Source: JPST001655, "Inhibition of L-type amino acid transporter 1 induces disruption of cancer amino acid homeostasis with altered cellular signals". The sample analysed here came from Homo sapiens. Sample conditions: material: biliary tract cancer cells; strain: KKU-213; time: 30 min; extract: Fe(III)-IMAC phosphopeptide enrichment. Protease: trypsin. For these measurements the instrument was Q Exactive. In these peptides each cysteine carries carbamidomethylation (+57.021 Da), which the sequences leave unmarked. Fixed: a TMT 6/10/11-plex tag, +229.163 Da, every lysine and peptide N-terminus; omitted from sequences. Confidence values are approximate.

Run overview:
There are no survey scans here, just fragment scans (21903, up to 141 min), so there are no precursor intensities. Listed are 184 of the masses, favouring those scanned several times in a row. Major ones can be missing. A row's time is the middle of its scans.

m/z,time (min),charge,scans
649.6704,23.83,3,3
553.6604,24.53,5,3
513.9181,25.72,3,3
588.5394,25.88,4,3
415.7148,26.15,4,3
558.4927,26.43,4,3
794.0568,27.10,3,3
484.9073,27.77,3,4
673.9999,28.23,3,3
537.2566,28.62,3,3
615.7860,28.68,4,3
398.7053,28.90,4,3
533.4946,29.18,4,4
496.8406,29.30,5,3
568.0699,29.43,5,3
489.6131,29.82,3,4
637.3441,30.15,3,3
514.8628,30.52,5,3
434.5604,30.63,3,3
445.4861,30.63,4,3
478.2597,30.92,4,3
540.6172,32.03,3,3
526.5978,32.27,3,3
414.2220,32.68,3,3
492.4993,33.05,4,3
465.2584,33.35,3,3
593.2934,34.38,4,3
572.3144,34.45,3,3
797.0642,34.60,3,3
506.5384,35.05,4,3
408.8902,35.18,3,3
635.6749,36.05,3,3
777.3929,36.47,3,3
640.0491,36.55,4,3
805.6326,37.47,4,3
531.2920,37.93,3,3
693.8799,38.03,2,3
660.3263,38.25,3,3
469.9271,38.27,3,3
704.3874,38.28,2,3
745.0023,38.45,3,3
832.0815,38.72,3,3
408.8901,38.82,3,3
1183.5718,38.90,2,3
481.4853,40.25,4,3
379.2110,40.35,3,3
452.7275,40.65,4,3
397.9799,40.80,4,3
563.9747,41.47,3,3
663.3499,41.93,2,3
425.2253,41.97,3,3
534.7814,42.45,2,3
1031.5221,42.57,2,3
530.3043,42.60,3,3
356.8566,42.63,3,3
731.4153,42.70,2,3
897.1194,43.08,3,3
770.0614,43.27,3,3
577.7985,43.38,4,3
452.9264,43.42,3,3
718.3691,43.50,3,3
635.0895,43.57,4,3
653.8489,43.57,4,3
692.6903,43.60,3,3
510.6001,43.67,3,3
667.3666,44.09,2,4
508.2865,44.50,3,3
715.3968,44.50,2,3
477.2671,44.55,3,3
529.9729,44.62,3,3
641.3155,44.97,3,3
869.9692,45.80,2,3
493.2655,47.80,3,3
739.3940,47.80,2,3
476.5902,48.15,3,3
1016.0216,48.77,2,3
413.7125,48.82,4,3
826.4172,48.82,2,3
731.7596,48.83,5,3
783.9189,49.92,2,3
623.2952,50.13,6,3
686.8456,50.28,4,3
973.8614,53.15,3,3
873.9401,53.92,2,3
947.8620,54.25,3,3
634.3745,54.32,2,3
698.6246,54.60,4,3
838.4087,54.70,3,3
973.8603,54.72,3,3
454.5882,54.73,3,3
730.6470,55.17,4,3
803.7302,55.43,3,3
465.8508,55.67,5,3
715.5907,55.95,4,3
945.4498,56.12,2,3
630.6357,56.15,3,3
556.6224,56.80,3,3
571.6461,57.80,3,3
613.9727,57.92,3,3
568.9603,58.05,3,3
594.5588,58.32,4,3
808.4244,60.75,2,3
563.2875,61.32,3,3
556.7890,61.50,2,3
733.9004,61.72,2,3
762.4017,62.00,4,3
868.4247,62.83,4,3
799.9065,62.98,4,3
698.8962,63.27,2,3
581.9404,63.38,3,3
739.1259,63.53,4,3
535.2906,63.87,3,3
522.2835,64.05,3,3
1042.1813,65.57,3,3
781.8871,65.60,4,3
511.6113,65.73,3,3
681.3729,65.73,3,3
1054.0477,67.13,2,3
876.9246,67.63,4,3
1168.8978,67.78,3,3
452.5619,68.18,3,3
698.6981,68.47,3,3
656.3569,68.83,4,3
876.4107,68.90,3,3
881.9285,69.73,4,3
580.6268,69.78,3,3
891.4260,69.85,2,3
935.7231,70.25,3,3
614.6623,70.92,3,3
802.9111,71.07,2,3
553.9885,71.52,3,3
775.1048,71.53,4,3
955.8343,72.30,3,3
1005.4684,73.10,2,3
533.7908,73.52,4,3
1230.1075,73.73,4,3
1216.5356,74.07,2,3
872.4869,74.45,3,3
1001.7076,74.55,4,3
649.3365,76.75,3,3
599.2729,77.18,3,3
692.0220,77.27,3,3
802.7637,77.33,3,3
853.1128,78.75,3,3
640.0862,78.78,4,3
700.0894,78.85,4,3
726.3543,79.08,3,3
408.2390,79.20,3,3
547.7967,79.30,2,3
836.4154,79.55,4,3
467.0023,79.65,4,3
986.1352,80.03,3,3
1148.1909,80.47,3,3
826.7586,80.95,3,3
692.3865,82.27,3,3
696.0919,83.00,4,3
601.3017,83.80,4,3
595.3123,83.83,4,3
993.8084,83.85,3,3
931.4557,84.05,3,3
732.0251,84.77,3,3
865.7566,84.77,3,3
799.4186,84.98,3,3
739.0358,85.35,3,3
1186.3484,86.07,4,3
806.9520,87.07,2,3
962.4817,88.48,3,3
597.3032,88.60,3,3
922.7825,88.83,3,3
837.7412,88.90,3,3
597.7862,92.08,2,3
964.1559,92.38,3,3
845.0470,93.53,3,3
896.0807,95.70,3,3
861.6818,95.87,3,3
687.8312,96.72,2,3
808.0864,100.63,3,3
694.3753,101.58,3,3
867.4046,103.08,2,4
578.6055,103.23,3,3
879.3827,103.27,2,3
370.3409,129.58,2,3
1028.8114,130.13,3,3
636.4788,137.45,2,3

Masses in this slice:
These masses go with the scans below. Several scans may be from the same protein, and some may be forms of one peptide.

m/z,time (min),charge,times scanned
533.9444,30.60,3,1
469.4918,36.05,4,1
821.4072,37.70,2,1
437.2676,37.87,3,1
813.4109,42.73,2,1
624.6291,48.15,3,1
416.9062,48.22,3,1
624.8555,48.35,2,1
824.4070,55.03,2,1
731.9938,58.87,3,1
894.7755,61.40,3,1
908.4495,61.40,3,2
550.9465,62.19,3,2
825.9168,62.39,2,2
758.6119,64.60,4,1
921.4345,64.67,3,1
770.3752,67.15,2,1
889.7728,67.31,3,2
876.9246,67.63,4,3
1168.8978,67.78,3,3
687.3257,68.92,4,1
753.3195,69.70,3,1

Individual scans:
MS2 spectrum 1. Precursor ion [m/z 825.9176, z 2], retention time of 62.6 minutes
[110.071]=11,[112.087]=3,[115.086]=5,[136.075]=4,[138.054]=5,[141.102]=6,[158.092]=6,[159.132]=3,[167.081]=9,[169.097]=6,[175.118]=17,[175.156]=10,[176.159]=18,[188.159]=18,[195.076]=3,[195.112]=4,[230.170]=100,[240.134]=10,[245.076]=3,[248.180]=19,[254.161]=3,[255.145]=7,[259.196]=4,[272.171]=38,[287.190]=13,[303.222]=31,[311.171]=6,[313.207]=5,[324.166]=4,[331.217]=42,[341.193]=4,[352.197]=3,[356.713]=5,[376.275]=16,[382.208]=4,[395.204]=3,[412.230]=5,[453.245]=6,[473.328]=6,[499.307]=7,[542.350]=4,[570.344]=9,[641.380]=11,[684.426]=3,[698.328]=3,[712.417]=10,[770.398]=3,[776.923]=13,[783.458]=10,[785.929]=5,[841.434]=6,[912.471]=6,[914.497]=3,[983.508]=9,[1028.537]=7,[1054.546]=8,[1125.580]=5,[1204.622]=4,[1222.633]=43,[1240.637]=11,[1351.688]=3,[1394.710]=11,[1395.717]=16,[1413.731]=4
What each peak is:
112.09,immonium R-17
141.10,int. PA-28
158.09,y1-17
169.10,int. PA
175.12,y1
230.17,cleaved tag
240.13,int. PAA
254.16,y2-18
255.15,y2-17
272.17,y2
303.22,a1
311.17,int. PAAA
331.22,b1
341.19,y3-98
382.21,int. PAAAA
412.23,y4-98
453.25,int. PAAAAA
499.31,b3
542.35,a4
570.34,b4
641.38,b5
684.43,a6
712.42,b6
770.40,y7-98
776.92,precursor-98^2+
783.46,b7
841.43,y8-98
912.47,y9-98
914.50,b8
983.51,y10-98
1028.54,b9
1054.55,y11-98
1125.58,y12-98
1222.63,y13-98
Possible sequences:
1. TPAAAAAMNLAS[+79.9663]PR, probability 99%
Source protein: Serine/arginine repetitive matrix protein 2 (SRRM2, Q9UQ35)

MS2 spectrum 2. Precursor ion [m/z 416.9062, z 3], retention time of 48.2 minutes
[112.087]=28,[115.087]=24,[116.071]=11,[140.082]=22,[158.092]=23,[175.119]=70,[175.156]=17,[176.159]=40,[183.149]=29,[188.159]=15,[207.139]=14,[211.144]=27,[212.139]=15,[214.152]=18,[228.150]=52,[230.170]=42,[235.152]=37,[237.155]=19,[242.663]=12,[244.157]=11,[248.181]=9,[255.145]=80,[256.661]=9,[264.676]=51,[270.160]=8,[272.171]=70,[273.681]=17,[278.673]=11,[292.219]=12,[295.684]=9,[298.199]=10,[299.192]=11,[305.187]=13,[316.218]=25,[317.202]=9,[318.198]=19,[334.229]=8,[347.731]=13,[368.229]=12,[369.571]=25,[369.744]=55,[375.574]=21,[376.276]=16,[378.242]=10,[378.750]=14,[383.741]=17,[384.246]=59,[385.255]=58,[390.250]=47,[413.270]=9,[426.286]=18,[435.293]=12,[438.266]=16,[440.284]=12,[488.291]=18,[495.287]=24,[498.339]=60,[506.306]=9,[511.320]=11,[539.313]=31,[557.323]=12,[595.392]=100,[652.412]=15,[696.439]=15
What each peak is:
112.09,immonium R-17
158.09,y1-17
175.12,y1
183.15,int. PL-28
211.14,int. PL
228.15,b2-98^2+
230.17,cleaved tag
255.15,y2-17
272.17,y2
278.67,b3-98^2+
298.20,y5^2+
368.23,y3-17
383.74,b5-98^2+
384.25,precursor-98^3+
385.26,y3
440.28,b6-98^2+
498.34,y4
595.39,y5
696.44,y6
Possible sequences:
1. S[+79.9663]RTPLLPR, probability 75%
2. SRT[+79.9663]PLLPR, probability 25%
These differ only in where the modification sits.
Source protein: Serine/arginine repetitive matrix protein 2 (SRRM2, Q9UQ35)

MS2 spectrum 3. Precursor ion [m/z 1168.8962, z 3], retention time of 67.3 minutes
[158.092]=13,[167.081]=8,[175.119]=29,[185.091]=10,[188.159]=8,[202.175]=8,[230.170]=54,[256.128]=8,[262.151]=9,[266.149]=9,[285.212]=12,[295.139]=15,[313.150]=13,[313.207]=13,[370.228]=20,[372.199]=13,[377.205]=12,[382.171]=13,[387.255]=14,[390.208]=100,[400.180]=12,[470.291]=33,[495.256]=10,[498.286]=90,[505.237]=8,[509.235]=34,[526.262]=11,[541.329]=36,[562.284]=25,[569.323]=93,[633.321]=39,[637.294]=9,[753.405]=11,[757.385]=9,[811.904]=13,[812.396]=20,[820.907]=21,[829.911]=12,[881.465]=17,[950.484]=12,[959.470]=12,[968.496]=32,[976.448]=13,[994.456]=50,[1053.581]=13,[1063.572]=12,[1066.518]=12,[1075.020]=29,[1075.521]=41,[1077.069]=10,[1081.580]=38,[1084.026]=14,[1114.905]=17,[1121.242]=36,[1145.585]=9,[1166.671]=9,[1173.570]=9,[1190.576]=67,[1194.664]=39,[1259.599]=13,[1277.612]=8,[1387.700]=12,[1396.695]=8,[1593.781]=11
What each peak is:
158.09,y1-17
175.12,y1
230.17,cleaved tag
256.13,int. PSA
262.15,y2
266.15,int. PPA
370.23,b2-64
372.20,y3-18
377.21,b1
390.21,y3
498.29,b3-64
505.24,y4
509.24,int. PPAQD
562.28,b3
569.32,b4-64
633.32,b4
637.29,int. PPAQDQ
820.91,y15-18^2+
829.91,y15^2+
976.45,y9-18
994.46,y9
1075.02,y20-18^2+
1075.52,y10-18
1084.03,y20^2+
1190.58,y11
1259.60,y12-18
1277.61,y12
1387.70,y26-98^2+
Possible sequences:
1. M[+15.9949]GQAPS[+79.9663]QSLLPPAQDQPRSPVPSAFSDQSR, probability 40%
2. M[+15.9949]GQAPSQSLLPPAQDQPRS[+79.9663]PVPSAFSDQSR, probability 30%
3. M[+15.9949]GQAPSQS[+79.9663]LLPPAQDQPRSPVPSAFSDQSR, probability 15%
These differ only in where the modification sits.
Source protein: Serine/arginine repetitive matrix protein 2 (SRRM2, Q9UQ35)

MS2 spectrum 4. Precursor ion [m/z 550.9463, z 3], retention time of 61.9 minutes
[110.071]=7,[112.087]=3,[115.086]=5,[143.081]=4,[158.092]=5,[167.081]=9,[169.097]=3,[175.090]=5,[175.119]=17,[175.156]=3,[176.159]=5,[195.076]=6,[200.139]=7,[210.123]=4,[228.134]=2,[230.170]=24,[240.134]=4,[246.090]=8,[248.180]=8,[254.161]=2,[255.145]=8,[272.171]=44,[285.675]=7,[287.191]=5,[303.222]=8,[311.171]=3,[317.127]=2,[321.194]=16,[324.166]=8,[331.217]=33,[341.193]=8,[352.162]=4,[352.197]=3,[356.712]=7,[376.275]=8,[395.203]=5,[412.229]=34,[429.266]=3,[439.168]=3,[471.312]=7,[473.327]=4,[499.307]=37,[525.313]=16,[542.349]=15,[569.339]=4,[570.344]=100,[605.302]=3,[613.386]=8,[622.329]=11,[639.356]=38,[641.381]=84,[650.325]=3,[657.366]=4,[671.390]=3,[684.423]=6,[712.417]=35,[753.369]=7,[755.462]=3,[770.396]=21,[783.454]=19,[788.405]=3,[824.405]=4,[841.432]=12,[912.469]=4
The same neutral mass as scan 1, at another charge. The peaks in common include that scan's b1, b3, b4, b5, b6, b7, y1 and y2.
What each peak is:
112.09,immonium R-17
115.09,int. AA-28
143.08,int. AA
158.09,y1-17
169.10,int. PA
175.12,y1
200.14,int. NL-28
228.13,int. NL
230.17,cleaved tag
240.13,int. PAA
246.09,int. MN
254.16,y2-18
255.15,y2-17
272.17,y2
303.22,a1
311.17,int. PAAA
317.13,int. AMN
331.22,b1
341.19,y3-98
412.23,y4-98
439.17,y3
471.31,a3
499.31,b3
525.31,y5-98
542.35,a4
570.34,b4
613.39,a5
639.36,y6-98
641.38,b5
684.42,a6
712.42,b6
755.46,a7
770.40,y7-98
783.45,b7
841.43,y8-98
912.47,y9-98
Possible sequences:
1. TPAAAAAMNLAS[+79.9663]PR, probability 99%
Source protein: Serine/arginine repetitive matrix protein 2 (SRRM2, Q9UQ35)

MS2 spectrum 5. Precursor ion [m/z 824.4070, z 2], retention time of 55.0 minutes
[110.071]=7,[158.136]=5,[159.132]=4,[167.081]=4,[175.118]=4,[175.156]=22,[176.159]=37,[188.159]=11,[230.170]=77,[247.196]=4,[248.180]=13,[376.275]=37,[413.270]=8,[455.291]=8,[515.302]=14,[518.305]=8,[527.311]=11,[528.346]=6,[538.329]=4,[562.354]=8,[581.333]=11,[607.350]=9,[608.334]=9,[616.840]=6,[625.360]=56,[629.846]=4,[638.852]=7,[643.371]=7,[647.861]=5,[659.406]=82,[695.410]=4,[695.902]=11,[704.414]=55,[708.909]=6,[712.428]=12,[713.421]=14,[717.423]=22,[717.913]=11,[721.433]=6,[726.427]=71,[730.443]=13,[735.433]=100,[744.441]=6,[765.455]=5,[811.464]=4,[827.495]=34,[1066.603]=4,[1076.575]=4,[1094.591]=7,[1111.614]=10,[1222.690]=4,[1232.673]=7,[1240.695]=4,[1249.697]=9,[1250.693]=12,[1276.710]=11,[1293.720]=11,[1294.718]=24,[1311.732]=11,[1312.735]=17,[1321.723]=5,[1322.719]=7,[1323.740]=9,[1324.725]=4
What each peak is:
230.17,cleaved tag
376.28,y1
455.29,b2-98
562.35,y2
659.41,y3
712.43,y4-18
713.42,y4-17
730.44,y4
827.50,y5
Possible sequences:
1. S[+79.9663]RTS[+79.9663]PAPWK, probability 45%
2. S[+79.9663]RT[+79.9663]SPAPWK, probability 45%
3. SRT[+79.9663]S[+79.9663]PAPWK, probability 10%
These differ only in where the modification sits.
Source protein: Serine/arginine repetitive matrix protein 2 (SRRM2, Q9UQ35)

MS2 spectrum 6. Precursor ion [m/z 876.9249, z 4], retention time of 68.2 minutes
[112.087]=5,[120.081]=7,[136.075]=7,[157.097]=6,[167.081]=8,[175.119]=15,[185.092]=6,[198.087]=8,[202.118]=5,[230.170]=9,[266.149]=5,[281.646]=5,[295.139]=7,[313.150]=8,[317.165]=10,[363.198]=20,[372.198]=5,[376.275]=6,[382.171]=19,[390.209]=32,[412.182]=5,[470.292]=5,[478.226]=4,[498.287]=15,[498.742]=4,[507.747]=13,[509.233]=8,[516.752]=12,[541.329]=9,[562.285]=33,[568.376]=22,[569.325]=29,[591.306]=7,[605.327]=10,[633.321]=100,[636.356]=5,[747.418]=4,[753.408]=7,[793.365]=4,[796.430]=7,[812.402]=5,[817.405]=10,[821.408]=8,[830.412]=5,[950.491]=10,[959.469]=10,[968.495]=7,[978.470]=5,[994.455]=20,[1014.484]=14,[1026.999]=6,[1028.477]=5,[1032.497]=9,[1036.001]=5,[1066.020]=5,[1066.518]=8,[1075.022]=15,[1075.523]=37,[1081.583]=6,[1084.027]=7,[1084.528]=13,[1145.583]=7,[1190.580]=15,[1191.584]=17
What each peak is:
112.09,immonium R-17
120.08,immonium F
157.10,int. PS-28
167.08,int. PS-18
175.12,y1
185.09,int. PS
230.17,cleaved tag
266.15,int. PPA
295.14,int. PSQ-18
313.15,int. PSQ
372.20,y3-18
390.21,y3
412.18,int. PAQD
498.29,b3-64
509.23,int. PPAQD
562.29,b3
569.33,b4-64
605.33,a4
633.32,b4
753.41,b6-64
817.41,b6
968.50,b8-64
994.46,y9
1014.48,b8-18
1032.50,b8
1075.02,y20-98^2+
1075.52,y10-18
1081.58,b9-64
1145.58,b9
1190.58,y11
1191.58,y11 isotope
Possible sequences:
1. M[+15.9949]GQAPSQSLLPPAQDQPRS[+79.9663]PVPSAFSDQSR, probability 90%
Source protein: Serine/arginine repetitive matrix protein 2 (SRRM2, Q9UQ35)

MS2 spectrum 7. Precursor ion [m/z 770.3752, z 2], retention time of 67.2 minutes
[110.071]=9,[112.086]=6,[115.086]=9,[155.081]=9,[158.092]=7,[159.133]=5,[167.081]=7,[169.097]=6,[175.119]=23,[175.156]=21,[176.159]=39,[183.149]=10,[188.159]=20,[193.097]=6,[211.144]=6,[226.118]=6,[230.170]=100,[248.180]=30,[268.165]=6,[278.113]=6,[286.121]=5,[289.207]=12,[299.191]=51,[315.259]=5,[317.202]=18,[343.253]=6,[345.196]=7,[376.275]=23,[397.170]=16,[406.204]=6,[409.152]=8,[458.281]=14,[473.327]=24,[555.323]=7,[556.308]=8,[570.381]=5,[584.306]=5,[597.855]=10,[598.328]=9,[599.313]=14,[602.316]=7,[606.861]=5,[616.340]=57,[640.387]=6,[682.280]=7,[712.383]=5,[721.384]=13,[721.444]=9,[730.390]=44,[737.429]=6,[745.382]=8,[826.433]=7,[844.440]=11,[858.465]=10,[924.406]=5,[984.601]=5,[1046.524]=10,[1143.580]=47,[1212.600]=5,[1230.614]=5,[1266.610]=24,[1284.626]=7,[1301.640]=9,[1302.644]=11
What each peak is:
112.09,immonium R-17
158.09,y1-17
175.12,y1
230.17,cleaved tag
268.17,int. PLG
286.12,int. PGM
397.17,b1
406.20,y4
584.31,b4-98
598.33,y6-18
599.31,y6-17
616.34,y6
682.28,b4
721.38,precursor-98^2+
745.38,y7
826.43,b6-98
858.47,y8
924.41,b6
1046.52,y10
1143.58,y11
Possible sequences:
1. S[+79.9663]PGMLEPLGSSR, probability 99%
Source protein: Serine/arginine repetitive matrix protein 2 (SRRM2, Q9UQ35)

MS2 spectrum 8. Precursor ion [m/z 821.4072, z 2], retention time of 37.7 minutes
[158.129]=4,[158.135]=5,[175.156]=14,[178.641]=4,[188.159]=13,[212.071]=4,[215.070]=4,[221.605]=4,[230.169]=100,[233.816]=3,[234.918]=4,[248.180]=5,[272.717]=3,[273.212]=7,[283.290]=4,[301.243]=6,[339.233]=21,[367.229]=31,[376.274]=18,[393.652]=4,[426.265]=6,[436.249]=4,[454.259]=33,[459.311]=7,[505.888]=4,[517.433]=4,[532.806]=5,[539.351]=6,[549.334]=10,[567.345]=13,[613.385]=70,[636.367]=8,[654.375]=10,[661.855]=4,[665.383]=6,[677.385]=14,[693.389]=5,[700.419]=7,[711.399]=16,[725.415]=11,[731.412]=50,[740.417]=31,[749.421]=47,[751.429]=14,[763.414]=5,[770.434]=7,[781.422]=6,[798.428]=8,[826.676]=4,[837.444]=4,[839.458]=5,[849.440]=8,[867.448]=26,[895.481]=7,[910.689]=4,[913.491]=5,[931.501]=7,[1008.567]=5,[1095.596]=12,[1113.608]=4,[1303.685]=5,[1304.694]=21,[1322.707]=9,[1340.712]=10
What each peak is:
230.17,cleaved tag
339.23,a1
367.23,b1
376.27,y1
426.27,a2
436.25,b2-18
454.26,b2
459.31,y2-64
539.35,a3
549.33,b3-18
567.35,b3
613.39,y4-64
636.37,b4-18
654.38,b4
677.39,y4
693.39,b5-18
711.40,b5
770.43,a6
798.43,b6
867.45,b7-98
Possible sequences:
1. HSLSGSS[+79.9663]PGM[+15.9949]K, probability 98%
Source protein: Serine/arginine repetitive matrix protein 2 (SRRM2, Q9UQ35)

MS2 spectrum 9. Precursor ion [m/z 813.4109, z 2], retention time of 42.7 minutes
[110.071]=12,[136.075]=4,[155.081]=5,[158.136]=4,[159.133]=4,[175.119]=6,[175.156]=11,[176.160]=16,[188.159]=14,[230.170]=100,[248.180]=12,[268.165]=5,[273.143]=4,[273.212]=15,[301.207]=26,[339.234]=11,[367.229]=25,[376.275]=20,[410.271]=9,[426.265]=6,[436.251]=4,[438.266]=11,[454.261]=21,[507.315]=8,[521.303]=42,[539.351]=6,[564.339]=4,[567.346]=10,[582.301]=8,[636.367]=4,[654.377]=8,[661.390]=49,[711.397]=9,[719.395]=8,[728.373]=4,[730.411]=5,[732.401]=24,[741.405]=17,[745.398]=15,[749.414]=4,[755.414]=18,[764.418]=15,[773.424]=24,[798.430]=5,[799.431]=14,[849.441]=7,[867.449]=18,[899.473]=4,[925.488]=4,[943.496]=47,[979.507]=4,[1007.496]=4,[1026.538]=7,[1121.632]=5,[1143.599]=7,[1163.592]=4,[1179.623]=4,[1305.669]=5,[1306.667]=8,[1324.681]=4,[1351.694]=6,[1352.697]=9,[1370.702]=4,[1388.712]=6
Relative to scan 8, this peptide measures about 15.99 Da lighter. The peaks in common include that scan's b1, b2, b3, b4, b5, b6 and y1. Moved by the same mass: that scan's y4 to 661.39.
What each peak is:
110.07,immonium H
230.17,cleaved tag
339.23,a1
367.23,b1
376.28,y1
426.27,a2
436.25,b2-18
454.26,b2
507.32,y2
539.35,a3
564.34,y3
567.35,b3
636.37,b4-18
654.38,b4
661.39,y4
711.40,b5
730.41,y5-98
764.42,precursor-98^2+
798.43,b6
867.45,b7-98
Possible sequences:
1. HSLSGSS[+79.9663]PGMK, probability 99%
Source protein: Serine/arginine repetitive matrix protein 2 (SRRM2, Q9UQ35)

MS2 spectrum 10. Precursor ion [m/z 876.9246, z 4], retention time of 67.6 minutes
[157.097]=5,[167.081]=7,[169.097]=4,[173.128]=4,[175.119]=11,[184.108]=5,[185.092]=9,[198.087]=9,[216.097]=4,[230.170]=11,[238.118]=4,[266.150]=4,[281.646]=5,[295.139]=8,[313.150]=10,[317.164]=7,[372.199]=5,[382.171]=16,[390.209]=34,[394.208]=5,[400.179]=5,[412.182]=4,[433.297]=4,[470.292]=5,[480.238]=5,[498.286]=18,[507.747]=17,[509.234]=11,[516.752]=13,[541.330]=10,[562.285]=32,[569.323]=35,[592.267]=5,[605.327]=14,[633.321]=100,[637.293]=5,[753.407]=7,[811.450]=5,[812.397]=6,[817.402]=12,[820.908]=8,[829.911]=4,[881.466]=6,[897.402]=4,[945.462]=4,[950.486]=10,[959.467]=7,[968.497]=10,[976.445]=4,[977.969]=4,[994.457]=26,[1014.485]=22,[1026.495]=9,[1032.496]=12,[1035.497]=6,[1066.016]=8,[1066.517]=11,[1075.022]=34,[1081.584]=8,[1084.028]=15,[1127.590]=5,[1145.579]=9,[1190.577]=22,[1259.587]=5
Same precursor as scan 6. Recurring here: scan 6's b4, b6, b8, b9, y1, y3, y9 and y11.
What each peak is:
157.10,int. PS-28
167.08,int. PS-18
169.10,int. AP
175.12,y1
185.09,int. PS
198.09,int. SQ-18
216.10,int. SQ
230.17,cleaved tag
266.15,int. PPA
295.14,int. PSQ-18
313.15,int. PSQ
372.20,y3-18
390.21,y3
394.21,int. PPAQ
400.18,int. PSQS
412.18,int. PAQD
498.29,b3-64
509.23,int. PPAQD
562.29,b3
569.32,b4-64
592.27,y5
605.33,a4
633.32,b4
637.29,int. PPAQDQ
753.41,b6-64
817.40,b6
820.91,y15-98^2+
881.47,b7-64
897.40,y8
945.46,b7
968.50,b8-64
976.45,y9-18
977.97,y18-98^2+
994.46,y9
1014.49,b8-18
1026.50,y19-98^2+
1032.50,b8
1075.02,y20-98^2+
1081.58,b9-64
1145.58,b9
1190.58,y11
1259.59,y12-98
Possible sequences:
1. M[+15.9949]GQAPSQSLLPPAQDQPRS[+79.9663]PVPSAFSDQSR, probability 99%
Source protein: Serine/arginine repetitive matrix protein 2 (SRRM2, Q9UQ35)

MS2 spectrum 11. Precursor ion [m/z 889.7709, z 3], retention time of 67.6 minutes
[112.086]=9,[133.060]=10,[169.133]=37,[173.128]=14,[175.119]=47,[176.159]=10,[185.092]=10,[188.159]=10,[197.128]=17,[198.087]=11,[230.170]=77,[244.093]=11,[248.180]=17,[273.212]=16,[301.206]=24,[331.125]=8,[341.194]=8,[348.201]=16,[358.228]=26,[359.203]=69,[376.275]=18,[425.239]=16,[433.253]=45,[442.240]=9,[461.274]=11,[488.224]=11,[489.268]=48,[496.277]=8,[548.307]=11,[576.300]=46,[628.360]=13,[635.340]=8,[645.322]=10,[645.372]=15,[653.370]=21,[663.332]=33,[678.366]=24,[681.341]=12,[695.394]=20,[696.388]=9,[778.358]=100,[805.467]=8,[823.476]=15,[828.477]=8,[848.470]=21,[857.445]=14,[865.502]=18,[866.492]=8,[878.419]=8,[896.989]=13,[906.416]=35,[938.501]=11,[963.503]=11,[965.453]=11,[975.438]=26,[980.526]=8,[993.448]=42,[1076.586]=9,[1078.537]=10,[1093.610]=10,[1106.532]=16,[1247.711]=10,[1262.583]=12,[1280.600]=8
What each peak is:
112.09,immonium R-17
169.13,int. PV-28
175.12,y1
185.09,int. SP
197.13,int. PV
230.17,cleaved tag
273.21,a1
301.21,b1
341.19,y3-18
348.20,y6-98^2+
358.23,b2
359.20,y3
425.24,int. PVLD
433.25,y8-98^2+
442.24,y4-98
461.27,a3
489.27,b3
496.28,int. PVLDA
548.31,a4
576.30,b4
635.34,a5
645.32,b5-18
645.37,y12-98^2+
663.33,b5
695.39,y6-98
865.50,y8-98
975.44,b8-17
980.53,y9-98
1093.61,y10-98
1262.58,b11-17
Possible sequences:
1. AGMSSNQSISSPVLDAVPRT[+79.9663]PSR picked at isotope +1, probability 65%
2. AGMSSN[+0.9840]QS[+79.9663]ISSPVLDAVPRTPSR, probability 20%
Source protein: Serine/arginine repetitive matrix protein 2 (SRRM2, Q9UQ35)

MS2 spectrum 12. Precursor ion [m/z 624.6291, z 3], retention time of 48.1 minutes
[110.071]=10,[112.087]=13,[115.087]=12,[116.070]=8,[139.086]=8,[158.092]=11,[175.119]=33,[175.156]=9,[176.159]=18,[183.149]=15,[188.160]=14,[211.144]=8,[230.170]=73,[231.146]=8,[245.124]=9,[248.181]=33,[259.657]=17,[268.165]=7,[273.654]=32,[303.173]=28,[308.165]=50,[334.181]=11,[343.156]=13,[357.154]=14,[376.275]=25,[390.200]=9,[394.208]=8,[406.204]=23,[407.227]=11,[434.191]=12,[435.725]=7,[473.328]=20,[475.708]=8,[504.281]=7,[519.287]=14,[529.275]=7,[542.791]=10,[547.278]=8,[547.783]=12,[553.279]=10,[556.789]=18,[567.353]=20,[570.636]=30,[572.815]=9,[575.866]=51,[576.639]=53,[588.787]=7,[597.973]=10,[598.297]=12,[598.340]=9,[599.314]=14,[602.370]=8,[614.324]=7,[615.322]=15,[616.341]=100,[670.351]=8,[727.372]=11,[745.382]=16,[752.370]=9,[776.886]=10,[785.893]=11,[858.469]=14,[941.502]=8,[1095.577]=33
Compared with scan 7, this peptide measures about 332.13 Da heavier. Recurring here: that scan's y1, y4, y6, y7 and y8.
What each peak is:
112.09,immonium R-17
158.09,y1-17
175.12,y1
230.17,cleaved tag
245.12,y2-17
268.17,int. PLG
273.65,b2^2+
308.17,b3-98^2+
357.15,b3^2+
390.20,b1
406.20,y4
434.19,b5^2+
519.29,y5
529.28,b2-17
599.31,y6-17
615.32,b3-98
616.34,y6
727.37,y7-18
745.38,y7
858.47,y8
941.50,y9-64
1095.58,y11-64
Possible sequences:
1. CRS[+79.9663]PGM[+15.9949]LEPLGSSR, probability 99%
Source protein: Serine/arginine repetitive matrix protein 2 (SRRM2, Q9UQ35)

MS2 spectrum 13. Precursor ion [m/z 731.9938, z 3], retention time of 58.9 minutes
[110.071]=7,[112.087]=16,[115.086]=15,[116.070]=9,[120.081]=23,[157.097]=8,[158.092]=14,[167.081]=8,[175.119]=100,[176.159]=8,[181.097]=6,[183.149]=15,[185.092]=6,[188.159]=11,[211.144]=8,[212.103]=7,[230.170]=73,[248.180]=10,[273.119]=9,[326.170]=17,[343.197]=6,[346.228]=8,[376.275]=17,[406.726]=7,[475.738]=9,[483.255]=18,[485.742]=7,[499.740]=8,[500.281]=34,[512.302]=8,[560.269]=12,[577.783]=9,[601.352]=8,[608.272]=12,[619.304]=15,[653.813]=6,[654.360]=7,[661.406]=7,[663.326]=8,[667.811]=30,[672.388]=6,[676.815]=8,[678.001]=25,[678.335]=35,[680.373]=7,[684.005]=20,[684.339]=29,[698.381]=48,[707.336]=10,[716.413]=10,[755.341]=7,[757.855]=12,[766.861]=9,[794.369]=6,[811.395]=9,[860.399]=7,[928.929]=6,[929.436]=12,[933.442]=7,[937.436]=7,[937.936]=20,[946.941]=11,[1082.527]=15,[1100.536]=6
What each peak is:
112.09,immonium R-17
120.08,immonium F
158.09,y1-17
175.12,y1
230.17,cleaved tag
273.12,y2-17
326.17,int. PLD
483.26,y4-17
499.74,b6^2+
500.28,y4
608.27,b3
680.37,y6-18
698.38,y6
755.34,b4
Possible sequences:
1. MSCFSRPSM[+15.9949]S[+79.9663]PTPLDR, probability 75%
2. MSCFSRPS[+79.9663]M[+15.9949]SPTPLDR, probability 10%
These differ only in where the modification sits.
Source protein: Serine/arginine repetitive matrix protein 2 (SRRM2, Q9UQ35)

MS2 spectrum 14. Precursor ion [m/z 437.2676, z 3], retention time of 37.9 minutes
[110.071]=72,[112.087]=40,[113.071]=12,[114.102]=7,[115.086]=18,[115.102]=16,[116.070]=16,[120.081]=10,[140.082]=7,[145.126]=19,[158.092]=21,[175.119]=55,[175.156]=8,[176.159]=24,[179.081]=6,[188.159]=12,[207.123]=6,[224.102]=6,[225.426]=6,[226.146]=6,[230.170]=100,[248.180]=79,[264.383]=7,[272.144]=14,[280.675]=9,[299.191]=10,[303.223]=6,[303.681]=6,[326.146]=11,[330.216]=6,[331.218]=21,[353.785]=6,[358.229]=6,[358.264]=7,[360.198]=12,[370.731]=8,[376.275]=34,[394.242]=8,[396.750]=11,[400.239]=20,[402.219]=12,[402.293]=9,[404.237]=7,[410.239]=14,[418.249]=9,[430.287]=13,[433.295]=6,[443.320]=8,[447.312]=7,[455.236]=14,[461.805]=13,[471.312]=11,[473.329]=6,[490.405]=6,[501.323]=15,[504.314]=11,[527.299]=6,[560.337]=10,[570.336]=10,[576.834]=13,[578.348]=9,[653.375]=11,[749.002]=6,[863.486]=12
What each peak is:
112.09,immonium R-17
158.09,y1-17
175.12,y1
230.17,cleaved tag
303.22,a1
331.22,b1
360.20,y3
370.73,b5^2+
402.29,a2
430.29,b2
473.33,a3
501.32,b3
504.31,b8^2+
570.34,y5
653.38,y6
863.49,y8-17
Possible sequences:
1. TVART[-18.0106]PLGQR, probability 90%
Source protein: Serine/arginine repetitive matrix protein 2 (SRRM2, Q9UQ35)

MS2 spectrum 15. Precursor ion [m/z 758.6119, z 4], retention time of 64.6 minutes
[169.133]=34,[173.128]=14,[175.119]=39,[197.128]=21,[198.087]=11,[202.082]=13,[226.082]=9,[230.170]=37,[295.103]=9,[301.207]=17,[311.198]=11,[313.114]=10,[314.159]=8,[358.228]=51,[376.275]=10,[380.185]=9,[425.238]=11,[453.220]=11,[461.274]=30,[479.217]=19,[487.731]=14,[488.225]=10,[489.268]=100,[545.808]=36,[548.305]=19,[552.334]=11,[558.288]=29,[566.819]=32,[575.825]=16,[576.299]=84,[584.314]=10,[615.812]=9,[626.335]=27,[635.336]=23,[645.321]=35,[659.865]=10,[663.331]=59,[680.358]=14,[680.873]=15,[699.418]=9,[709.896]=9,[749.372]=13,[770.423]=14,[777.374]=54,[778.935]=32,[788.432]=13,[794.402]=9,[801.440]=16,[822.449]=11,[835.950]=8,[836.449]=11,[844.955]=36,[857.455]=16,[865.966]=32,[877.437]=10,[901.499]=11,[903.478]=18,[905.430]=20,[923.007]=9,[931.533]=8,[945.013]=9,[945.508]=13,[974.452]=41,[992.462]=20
What each peak is:
169.13,int. PV-28
175.12,y1
197.13,int. PV
202.08,int. SN
230.17,cleaved tag
301.21,b1
358.23,b2
425.24,int. PVLD
461.27,a3
489.27,b3
548.31,a4
558.29,y14^3+
575.83,y10-98^2+
576.30,b4
615.81,y10-18^2+
626.34,y5-98
635.34,a5
645.32,b5-18
663.33,b5
777.37,b6
877.44,a7
905.43,b7
974.45,b8-18
992.46,b8
Possible sequences:
1. AGMSSNQSISS[+79.9663]PVLDAVPRTPS[+79.9663]RER, probability 45%
2. AGMSSNQSIS[+79.9663]SPVLDAVPRTPS[+79.9663]RER, probability 20%
3. AGMSSNQSISSPVLDAVPRT[+79.9663]PS[+79.9663]RER, probability 15%
4. AGMSSNQSISS[+79.9663]PVLDAVPRT[+79.9663]PSRER, probability 5%
These differ only in where the modification sits.
Source protein: Serine/arginine repetitive matrix protein 2 (SRRM2, Q9UQ35)

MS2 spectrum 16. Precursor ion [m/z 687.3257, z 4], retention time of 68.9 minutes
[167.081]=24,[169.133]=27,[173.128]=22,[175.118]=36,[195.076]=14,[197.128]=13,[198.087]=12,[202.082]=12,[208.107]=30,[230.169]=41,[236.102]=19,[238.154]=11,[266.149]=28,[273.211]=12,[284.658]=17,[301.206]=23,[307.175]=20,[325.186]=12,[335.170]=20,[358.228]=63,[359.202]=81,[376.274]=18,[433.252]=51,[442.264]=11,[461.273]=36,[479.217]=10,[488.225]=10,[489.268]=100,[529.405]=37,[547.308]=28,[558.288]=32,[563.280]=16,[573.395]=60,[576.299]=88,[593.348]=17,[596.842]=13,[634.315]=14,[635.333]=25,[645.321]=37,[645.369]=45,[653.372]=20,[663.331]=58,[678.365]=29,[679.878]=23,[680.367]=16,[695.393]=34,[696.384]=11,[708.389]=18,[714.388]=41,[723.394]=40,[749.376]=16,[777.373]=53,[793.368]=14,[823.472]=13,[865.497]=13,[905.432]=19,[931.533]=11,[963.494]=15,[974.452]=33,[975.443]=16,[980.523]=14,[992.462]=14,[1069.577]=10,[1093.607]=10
What each peak is:
169.13,int. PV-28
175.12,y1
197.13,int. PV
202.08,int. SN
230.17,cleaved tag
273.21,a1
301.21,b1
358.23,b2
359.20,y3
433.25,y8-98^2+
461.27,a3
489.27,b3
547.31,y10-98^2+
558.29,b4-18
576.30,b4
596.84,y11-98^2+
635.33,a5
645.32,b5-18
645.37,y12-98^2+
663.33,b5
695.39,y6-98
749.38,a6
777.37,b6
793.37,y6
865.50,y8-98
905.43,b7
974.45,b8-18
975.44,b8-17
980.52,y9-98
992.46,b8
1093.61,y10-98
Possible sequences:
1. AGMSSNQSISS[+79.9663]PVLDAVPRT[+79.9663]PSR, probability 75%
2. AGMSSNQSIS[+79.9663]SPVLDAVPRT[+79.9663]PSR, probability 25%
These differ only in where the modification sits.
Source protein: Serine/arginine repetitive matrix protein 2 (SRRM2, Q9UQ35)

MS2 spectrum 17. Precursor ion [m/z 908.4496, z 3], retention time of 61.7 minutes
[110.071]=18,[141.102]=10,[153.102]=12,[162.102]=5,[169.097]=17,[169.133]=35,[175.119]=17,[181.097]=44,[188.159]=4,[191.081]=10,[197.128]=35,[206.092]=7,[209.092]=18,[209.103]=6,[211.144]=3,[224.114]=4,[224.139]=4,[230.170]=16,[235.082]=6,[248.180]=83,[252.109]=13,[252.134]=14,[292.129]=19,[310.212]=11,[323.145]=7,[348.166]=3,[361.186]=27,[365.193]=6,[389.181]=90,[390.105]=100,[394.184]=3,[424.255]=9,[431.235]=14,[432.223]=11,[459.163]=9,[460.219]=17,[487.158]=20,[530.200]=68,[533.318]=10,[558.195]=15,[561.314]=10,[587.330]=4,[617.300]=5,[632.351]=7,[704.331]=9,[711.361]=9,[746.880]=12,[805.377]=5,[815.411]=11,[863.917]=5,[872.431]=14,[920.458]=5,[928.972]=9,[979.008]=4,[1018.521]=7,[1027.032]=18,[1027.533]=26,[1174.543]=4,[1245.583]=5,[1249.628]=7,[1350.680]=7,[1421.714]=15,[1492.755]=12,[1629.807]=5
What each peak is: none
Possible sequences: no reliable match

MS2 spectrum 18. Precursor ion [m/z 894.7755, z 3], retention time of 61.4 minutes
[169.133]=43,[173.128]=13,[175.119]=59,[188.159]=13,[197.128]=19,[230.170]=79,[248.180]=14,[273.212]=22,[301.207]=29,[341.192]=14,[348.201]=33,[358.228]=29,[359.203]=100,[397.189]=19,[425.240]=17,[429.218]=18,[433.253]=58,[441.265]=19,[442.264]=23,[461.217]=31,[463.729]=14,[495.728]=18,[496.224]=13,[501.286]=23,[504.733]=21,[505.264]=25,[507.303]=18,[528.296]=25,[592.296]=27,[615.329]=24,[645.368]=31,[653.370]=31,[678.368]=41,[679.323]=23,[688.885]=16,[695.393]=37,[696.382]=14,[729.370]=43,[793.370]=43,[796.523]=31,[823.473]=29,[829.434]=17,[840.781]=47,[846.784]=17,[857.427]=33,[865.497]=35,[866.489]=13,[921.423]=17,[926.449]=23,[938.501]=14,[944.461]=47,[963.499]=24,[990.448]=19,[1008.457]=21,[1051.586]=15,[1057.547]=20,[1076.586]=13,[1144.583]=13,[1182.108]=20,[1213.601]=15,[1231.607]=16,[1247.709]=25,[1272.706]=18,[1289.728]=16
What each peak is:
169.13,int. PV-28
175.12,y1
197.13,int. PV
230.17,cleaved tag
273.21,a1
301.21,b1
341.19,y3-18
348.20,y6-98^2+
358.23,b2
359.20,y3
397.19,y6^2+
425.24,int. PVLD
433.25,y8-98^2+
441.27,b3-64
505.26,b3
528.30,b4-64
592.30,b4
615.33,b5-64
645.37,y12-98^2+
679.32,b5
688.89,y13-98^2+
695.39,y6-98
729.37,b6-64
793.37,b6
857.43,b7-64
865.50,y8-98
921.42,b7
944.46,b8-64
990.45,b8-18
1008.46,b8
1057.55,b9-64
1144.58,b10-64
1231.61,b11-64
1289.73,y12-98
Possible sequences:
1. AGM[+15.9949]SSNQSISSPVLDAVPRT[+79.9663]PSR, probability 95%
Source protein: Serine/arginine repetitive matrix protein 2 (SRRM2, Q9UQ35)

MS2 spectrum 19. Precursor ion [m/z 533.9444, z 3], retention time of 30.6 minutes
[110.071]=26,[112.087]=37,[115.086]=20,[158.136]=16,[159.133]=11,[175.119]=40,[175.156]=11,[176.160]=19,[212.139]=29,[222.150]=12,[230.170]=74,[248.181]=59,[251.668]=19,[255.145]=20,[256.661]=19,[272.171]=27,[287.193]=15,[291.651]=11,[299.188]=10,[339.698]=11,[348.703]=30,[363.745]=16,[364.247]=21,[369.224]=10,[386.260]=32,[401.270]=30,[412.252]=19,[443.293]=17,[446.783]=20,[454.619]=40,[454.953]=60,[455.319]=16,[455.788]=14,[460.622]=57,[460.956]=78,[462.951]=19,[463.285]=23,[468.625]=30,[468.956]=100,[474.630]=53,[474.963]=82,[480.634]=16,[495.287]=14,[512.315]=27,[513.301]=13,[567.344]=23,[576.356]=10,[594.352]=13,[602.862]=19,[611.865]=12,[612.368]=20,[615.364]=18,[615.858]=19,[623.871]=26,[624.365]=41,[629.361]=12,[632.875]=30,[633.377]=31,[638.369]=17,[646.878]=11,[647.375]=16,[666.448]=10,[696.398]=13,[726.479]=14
What each peak is:
112.09,immonium R-17
175.12,y1
222.15,b2^2+
230.17,cleaved tag
255.15,y2-17
256.66,b3-98^2+
272.17,y2
287.19,b1
363.75,y4^2+
443.29,b2
446.78,y6-98^2+
512.32,b3-98
726.48,y4
Possible sequences:
1. GRS[+79.9663]PS[+79.9663]PKPR, probability 90%
Source protein: Serine/arginine repetitive matrix protein 2 (SRRM2, Q9UQ35)

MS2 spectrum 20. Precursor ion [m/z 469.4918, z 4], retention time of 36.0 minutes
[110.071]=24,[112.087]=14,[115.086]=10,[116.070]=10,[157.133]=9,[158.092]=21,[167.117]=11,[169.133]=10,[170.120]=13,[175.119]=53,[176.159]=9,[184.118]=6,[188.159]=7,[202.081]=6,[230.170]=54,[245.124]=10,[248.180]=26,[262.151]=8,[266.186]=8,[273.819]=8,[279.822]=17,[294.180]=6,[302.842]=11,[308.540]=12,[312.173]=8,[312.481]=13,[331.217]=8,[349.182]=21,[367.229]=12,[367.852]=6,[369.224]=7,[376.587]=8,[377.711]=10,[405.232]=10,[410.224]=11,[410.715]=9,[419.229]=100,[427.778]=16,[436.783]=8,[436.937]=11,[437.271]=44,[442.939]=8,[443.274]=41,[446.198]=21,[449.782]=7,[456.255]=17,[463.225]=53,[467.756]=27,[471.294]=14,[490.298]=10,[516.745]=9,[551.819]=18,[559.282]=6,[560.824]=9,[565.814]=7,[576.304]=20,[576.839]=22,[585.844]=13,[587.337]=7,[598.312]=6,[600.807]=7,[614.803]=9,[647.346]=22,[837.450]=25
What each peak is:
110.07,immonium H
112.09,immonium R-17
158.09,y1-17
175.12,y1
184.12,b1^2+
202.08,int. NS
230.17,cleaved tag
245.12,y2-17
262.15,y2
294.18,int. PPV
312.48,b6^3+
349.18,y3
367.23,b1
377.71,b5^2+
419.23,b6-98^2+
446.20,y4-17
463.23,y4
467.76,b7-98^2+
516.75,b7^2+
559.28,y5-17
565.81,b9-98^2+
576.30,y5
598.31,b4
614.80,b9^2+
647.35,y6
837.45,b6-98
Possible sequences:
1. HSGSRT[+79.9663]PPVALNSSR, probability 98%
Source protein: Serine/arginine repetitive matrix protein 2 (SRRM2, Q9UQ35)

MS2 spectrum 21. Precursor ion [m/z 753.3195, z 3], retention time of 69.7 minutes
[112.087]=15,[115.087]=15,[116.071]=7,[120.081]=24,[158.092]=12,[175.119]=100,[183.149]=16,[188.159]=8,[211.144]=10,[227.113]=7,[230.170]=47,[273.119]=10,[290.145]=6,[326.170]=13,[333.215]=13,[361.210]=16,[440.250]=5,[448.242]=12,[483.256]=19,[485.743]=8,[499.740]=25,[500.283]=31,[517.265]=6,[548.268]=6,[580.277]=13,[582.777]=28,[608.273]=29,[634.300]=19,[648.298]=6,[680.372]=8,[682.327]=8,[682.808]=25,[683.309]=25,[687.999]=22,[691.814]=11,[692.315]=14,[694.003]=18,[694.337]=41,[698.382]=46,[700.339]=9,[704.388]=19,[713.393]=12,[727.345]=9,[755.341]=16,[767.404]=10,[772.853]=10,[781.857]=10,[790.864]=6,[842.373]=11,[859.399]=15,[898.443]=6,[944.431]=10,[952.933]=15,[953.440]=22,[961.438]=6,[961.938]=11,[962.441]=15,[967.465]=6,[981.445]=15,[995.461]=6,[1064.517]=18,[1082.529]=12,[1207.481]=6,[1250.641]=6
What each peak is:
112.09,immonium R-17
120.08,immonium F
158.09,y1-17
175.12,y1
183.15,int. PL-28
211.14,int. PL
230.17,cleaved tag
273.12,y2-17
290.15,y2
326.17,int. PLD
333.22,a1
361.21,b1
448.24,b2
483.26,y4-17
499.74,b6^2+
500.28,y4
548.27,b7^2+
580.28,a3
582.78,b8-98^2+
608.27,b3
648.30,b9-98^2+
680.37,y6-18
698.38,y6
727.35,a4
755.34,b4
767.40,y7-98
842.37,b5
898.44,y8-98
981.45,b6-17
Possible sequences:
1. MSCFSRPS[+79.9663]MS[+79.9663]PTPLDR, probability 90%
2. MSCFSRPS[+79.9663]MSPT[+79.9663]PLDR, probability 5%
These differ only in where the modification sits.
Source protein: Serine/arginine repetitive matrix protein 2 (SRRM2, Q9UQ35)

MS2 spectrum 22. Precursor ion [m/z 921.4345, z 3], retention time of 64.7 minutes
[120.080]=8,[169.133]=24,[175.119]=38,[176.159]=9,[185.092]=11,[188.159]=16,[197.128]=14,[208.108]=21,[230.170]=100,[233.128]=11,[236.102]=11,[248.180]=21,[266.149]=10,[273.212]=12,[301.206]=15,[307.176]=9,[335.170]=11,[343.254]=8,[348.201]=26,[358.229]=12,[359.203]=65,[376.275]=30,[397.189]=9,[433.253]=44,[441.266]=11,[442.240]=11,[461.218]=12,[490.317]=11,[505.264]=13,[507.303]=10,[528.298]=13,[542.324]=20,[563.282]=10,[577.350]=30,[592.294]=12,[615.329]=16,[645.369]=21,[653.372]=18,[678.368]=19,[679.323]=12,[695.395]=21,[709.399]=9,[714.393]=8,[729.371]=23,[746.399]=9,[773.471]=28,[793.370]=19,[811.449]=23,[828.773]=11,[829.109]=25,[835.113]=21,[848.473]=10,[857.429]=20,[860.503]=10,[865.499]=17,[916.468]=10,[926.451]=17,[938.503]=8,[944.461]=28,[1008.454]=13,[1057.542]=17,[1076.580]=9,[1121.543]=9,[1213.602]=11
Against scan 18, this peptide measures about 79.98 Da heavier. The peaks in common include that scan's b3, b4, b5, b6, b8, y1, y3 and y6^2+.
What each peak is:
175.12,y1
230.17,cleaved tag
273.21,a1
301.21,b1
348.20,y6-98^2+
358.23,b2
359.20,y3
397.19,y6^2+
433.25,y8-98^2+
441.27,b3-64
442.24,y4-98
505.26,b3
528.30,b4-64
592.29,b4
615.33,b5-64
645.37,y12-98^2+
679.32,b5
695.40,y6-98
729.37,b6-64
793.37,b6
857.43,b7-64
865.50,y8-98
944.46,b8-64
1008.45,b8
1057.54,b9-64
1121.54,b9
Possible sequences:
1. AGM[+15.9949]SSNQSISS[+79.9663]PVLDAVPRT[+79.9663]PSR, probability 80%
2. AGM[+15.9949]SSNQSIS[+79.9663]SPVLDAVPRT[+79.9663]PSR, probability 15%
These differ only in where the modification sits.
Source protein: Serine/arginine repetitive matrix protein 2 (SRRM2, Q9UQ35)

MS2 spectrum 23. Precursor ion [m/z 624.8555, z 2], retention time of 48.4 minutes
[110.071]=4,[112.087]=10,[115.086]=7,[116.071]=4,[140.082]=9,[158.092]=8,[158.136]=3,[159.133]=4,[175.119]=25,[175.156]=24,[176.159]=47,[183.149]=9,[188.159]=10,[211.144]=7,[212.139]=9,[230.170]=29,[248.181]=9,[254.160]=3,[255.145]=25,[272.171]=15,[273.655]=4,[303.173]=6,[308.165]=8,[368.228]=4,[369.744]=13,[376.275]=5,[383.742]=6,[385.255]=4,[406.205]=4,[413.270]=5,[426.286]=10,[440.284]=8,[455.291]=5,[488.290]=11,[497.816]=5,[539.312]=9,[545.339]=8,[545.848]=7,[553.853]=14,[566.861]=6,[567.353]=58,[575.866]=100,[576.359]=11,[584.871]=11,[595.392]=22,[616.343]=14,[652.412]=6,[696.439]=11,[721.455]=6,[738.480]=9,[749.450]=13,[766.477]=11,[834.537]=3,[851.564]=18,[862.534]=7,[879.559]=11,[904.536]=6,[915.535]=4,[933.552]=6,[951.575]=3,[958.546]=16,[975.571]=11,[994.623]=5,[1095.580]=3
What each peak is:
112.09,immonium R-17
158.09,y1-17
175.12,y1
230.17,cleaved tag
254.16,y2-18
255.15,y2-17
272.17,y2
368.23,y3-17
383.74,b5-98^2+
385.26,y3
440.28,b6-98^2+
455.29,b2-98
575.87,precursor-98^2+
595.39,y5
616.34,precursor-17^2+
696.44,y6
766.48,b5-98
834.54,y7-18
879.56,b6-98
Possible sequences:
1. S[+79.9663]RTPLLPR, probability 95%
Source protein: Serine/arginine repetitive matrix protein 2 (SRRM2, Q9UQ35)

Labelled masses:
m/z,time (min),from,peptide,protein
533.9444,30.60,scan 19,GRS[+79.9663]PS[+79.9663]PKPR,SRRM2
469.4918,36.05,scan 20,HSGSRT[+79.9663]PPVALNSSR,SRRM2
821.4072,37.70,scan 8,HSLSGSS[+79.9663]PGM[+15.9949]K,SRRM2
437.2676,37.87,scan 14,TVART[-18.0106]PLGQR,SRRM2
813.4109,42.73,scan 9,HSLSGSS[+79.9663]PGMK,SRRM2
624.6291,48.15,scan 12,CRS[+79.9663]PGM[+15.9949]LEPLGSSR,SRRM2
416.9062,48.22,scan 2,S[+79.9663]RTPLLPR (site uncertain),SRRM2
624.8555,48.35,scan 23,S[+79.9663]RTPLLPR,SRRM2
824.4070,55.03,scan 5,S[+79.9663]RTS[+79.9663]PAPWK (site uncertain),SRRM2
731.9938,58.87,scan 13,MSCFSRPSM[+15.9949]S[+79.9663]PTPLDR (site uncertain),SRRM2
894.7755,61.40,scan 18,AGM[+15.9949]SSNQSISSPVLDAVPRT[+79.9663]PSR,SRRM2
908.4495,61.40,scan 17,no label,-
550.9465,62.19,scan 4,TPAAAAAMNLAS[+79.9663]PR,SRRM2
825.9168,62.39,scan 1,TPAAAAAMNLAS[+79.9663]PR,SRRM2
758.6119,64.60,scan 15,AGMSSNQSISS[+79.9663]PVLDAVPRTPS[+79.9663]RER (site uncertain),SRRM2
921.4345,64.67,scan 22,AGM[+15.9949]SSNQSISS[+79.9663]PVLDAVPRT[+79.9663]PSR (site uncertain),SRRM2
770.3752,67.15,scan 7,S[+79.9663]PGMLEPLGSSR,SRRM2
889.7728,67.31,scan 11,AGMSSNQSISSPVLDAVPRT[+79.9663]PSR picked at isotope +1 (modification uncertain),SRRM2
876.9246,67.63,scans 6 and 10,M[+15.9949]GQAPSQSLLPPAQDQPRS[+79.9663]PVPSAFSDQSR,SRRM2
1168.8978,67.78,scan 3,M[+15.9949]GQAPS[+79.9663]QSLLPPAQDQPRSPVPSAFSDQSR (site uncertain),SRRM2
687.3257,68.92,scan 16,AGMSSNQSISS[+79.9663]PVLDAVPRT[+79.9663]PSR (site uncertain),SRRM2
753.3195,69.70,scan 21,MSCFSRPS[+79.9663]MS[+79.9663]PTPLDR (site uncertain),SRRM2

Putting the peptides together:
- Scans 1, 2, 3, 4, 5, 6, 7, 8, 9, 10, 11, 12, 13, 14, 15, 16, 18, 19, 20, 21, 22 and 23: 13 peptides of Serine/arginine repetitive matrix protein 2 (SRRM2, Q9UQ35). These scans cover residues 1394-1418, 1457-1467, 1527-1536, 1760-1768, 1854-1862, 2032-2039, 2099-2143, 2261-2274 and 2431-2460 of its 2752 residues.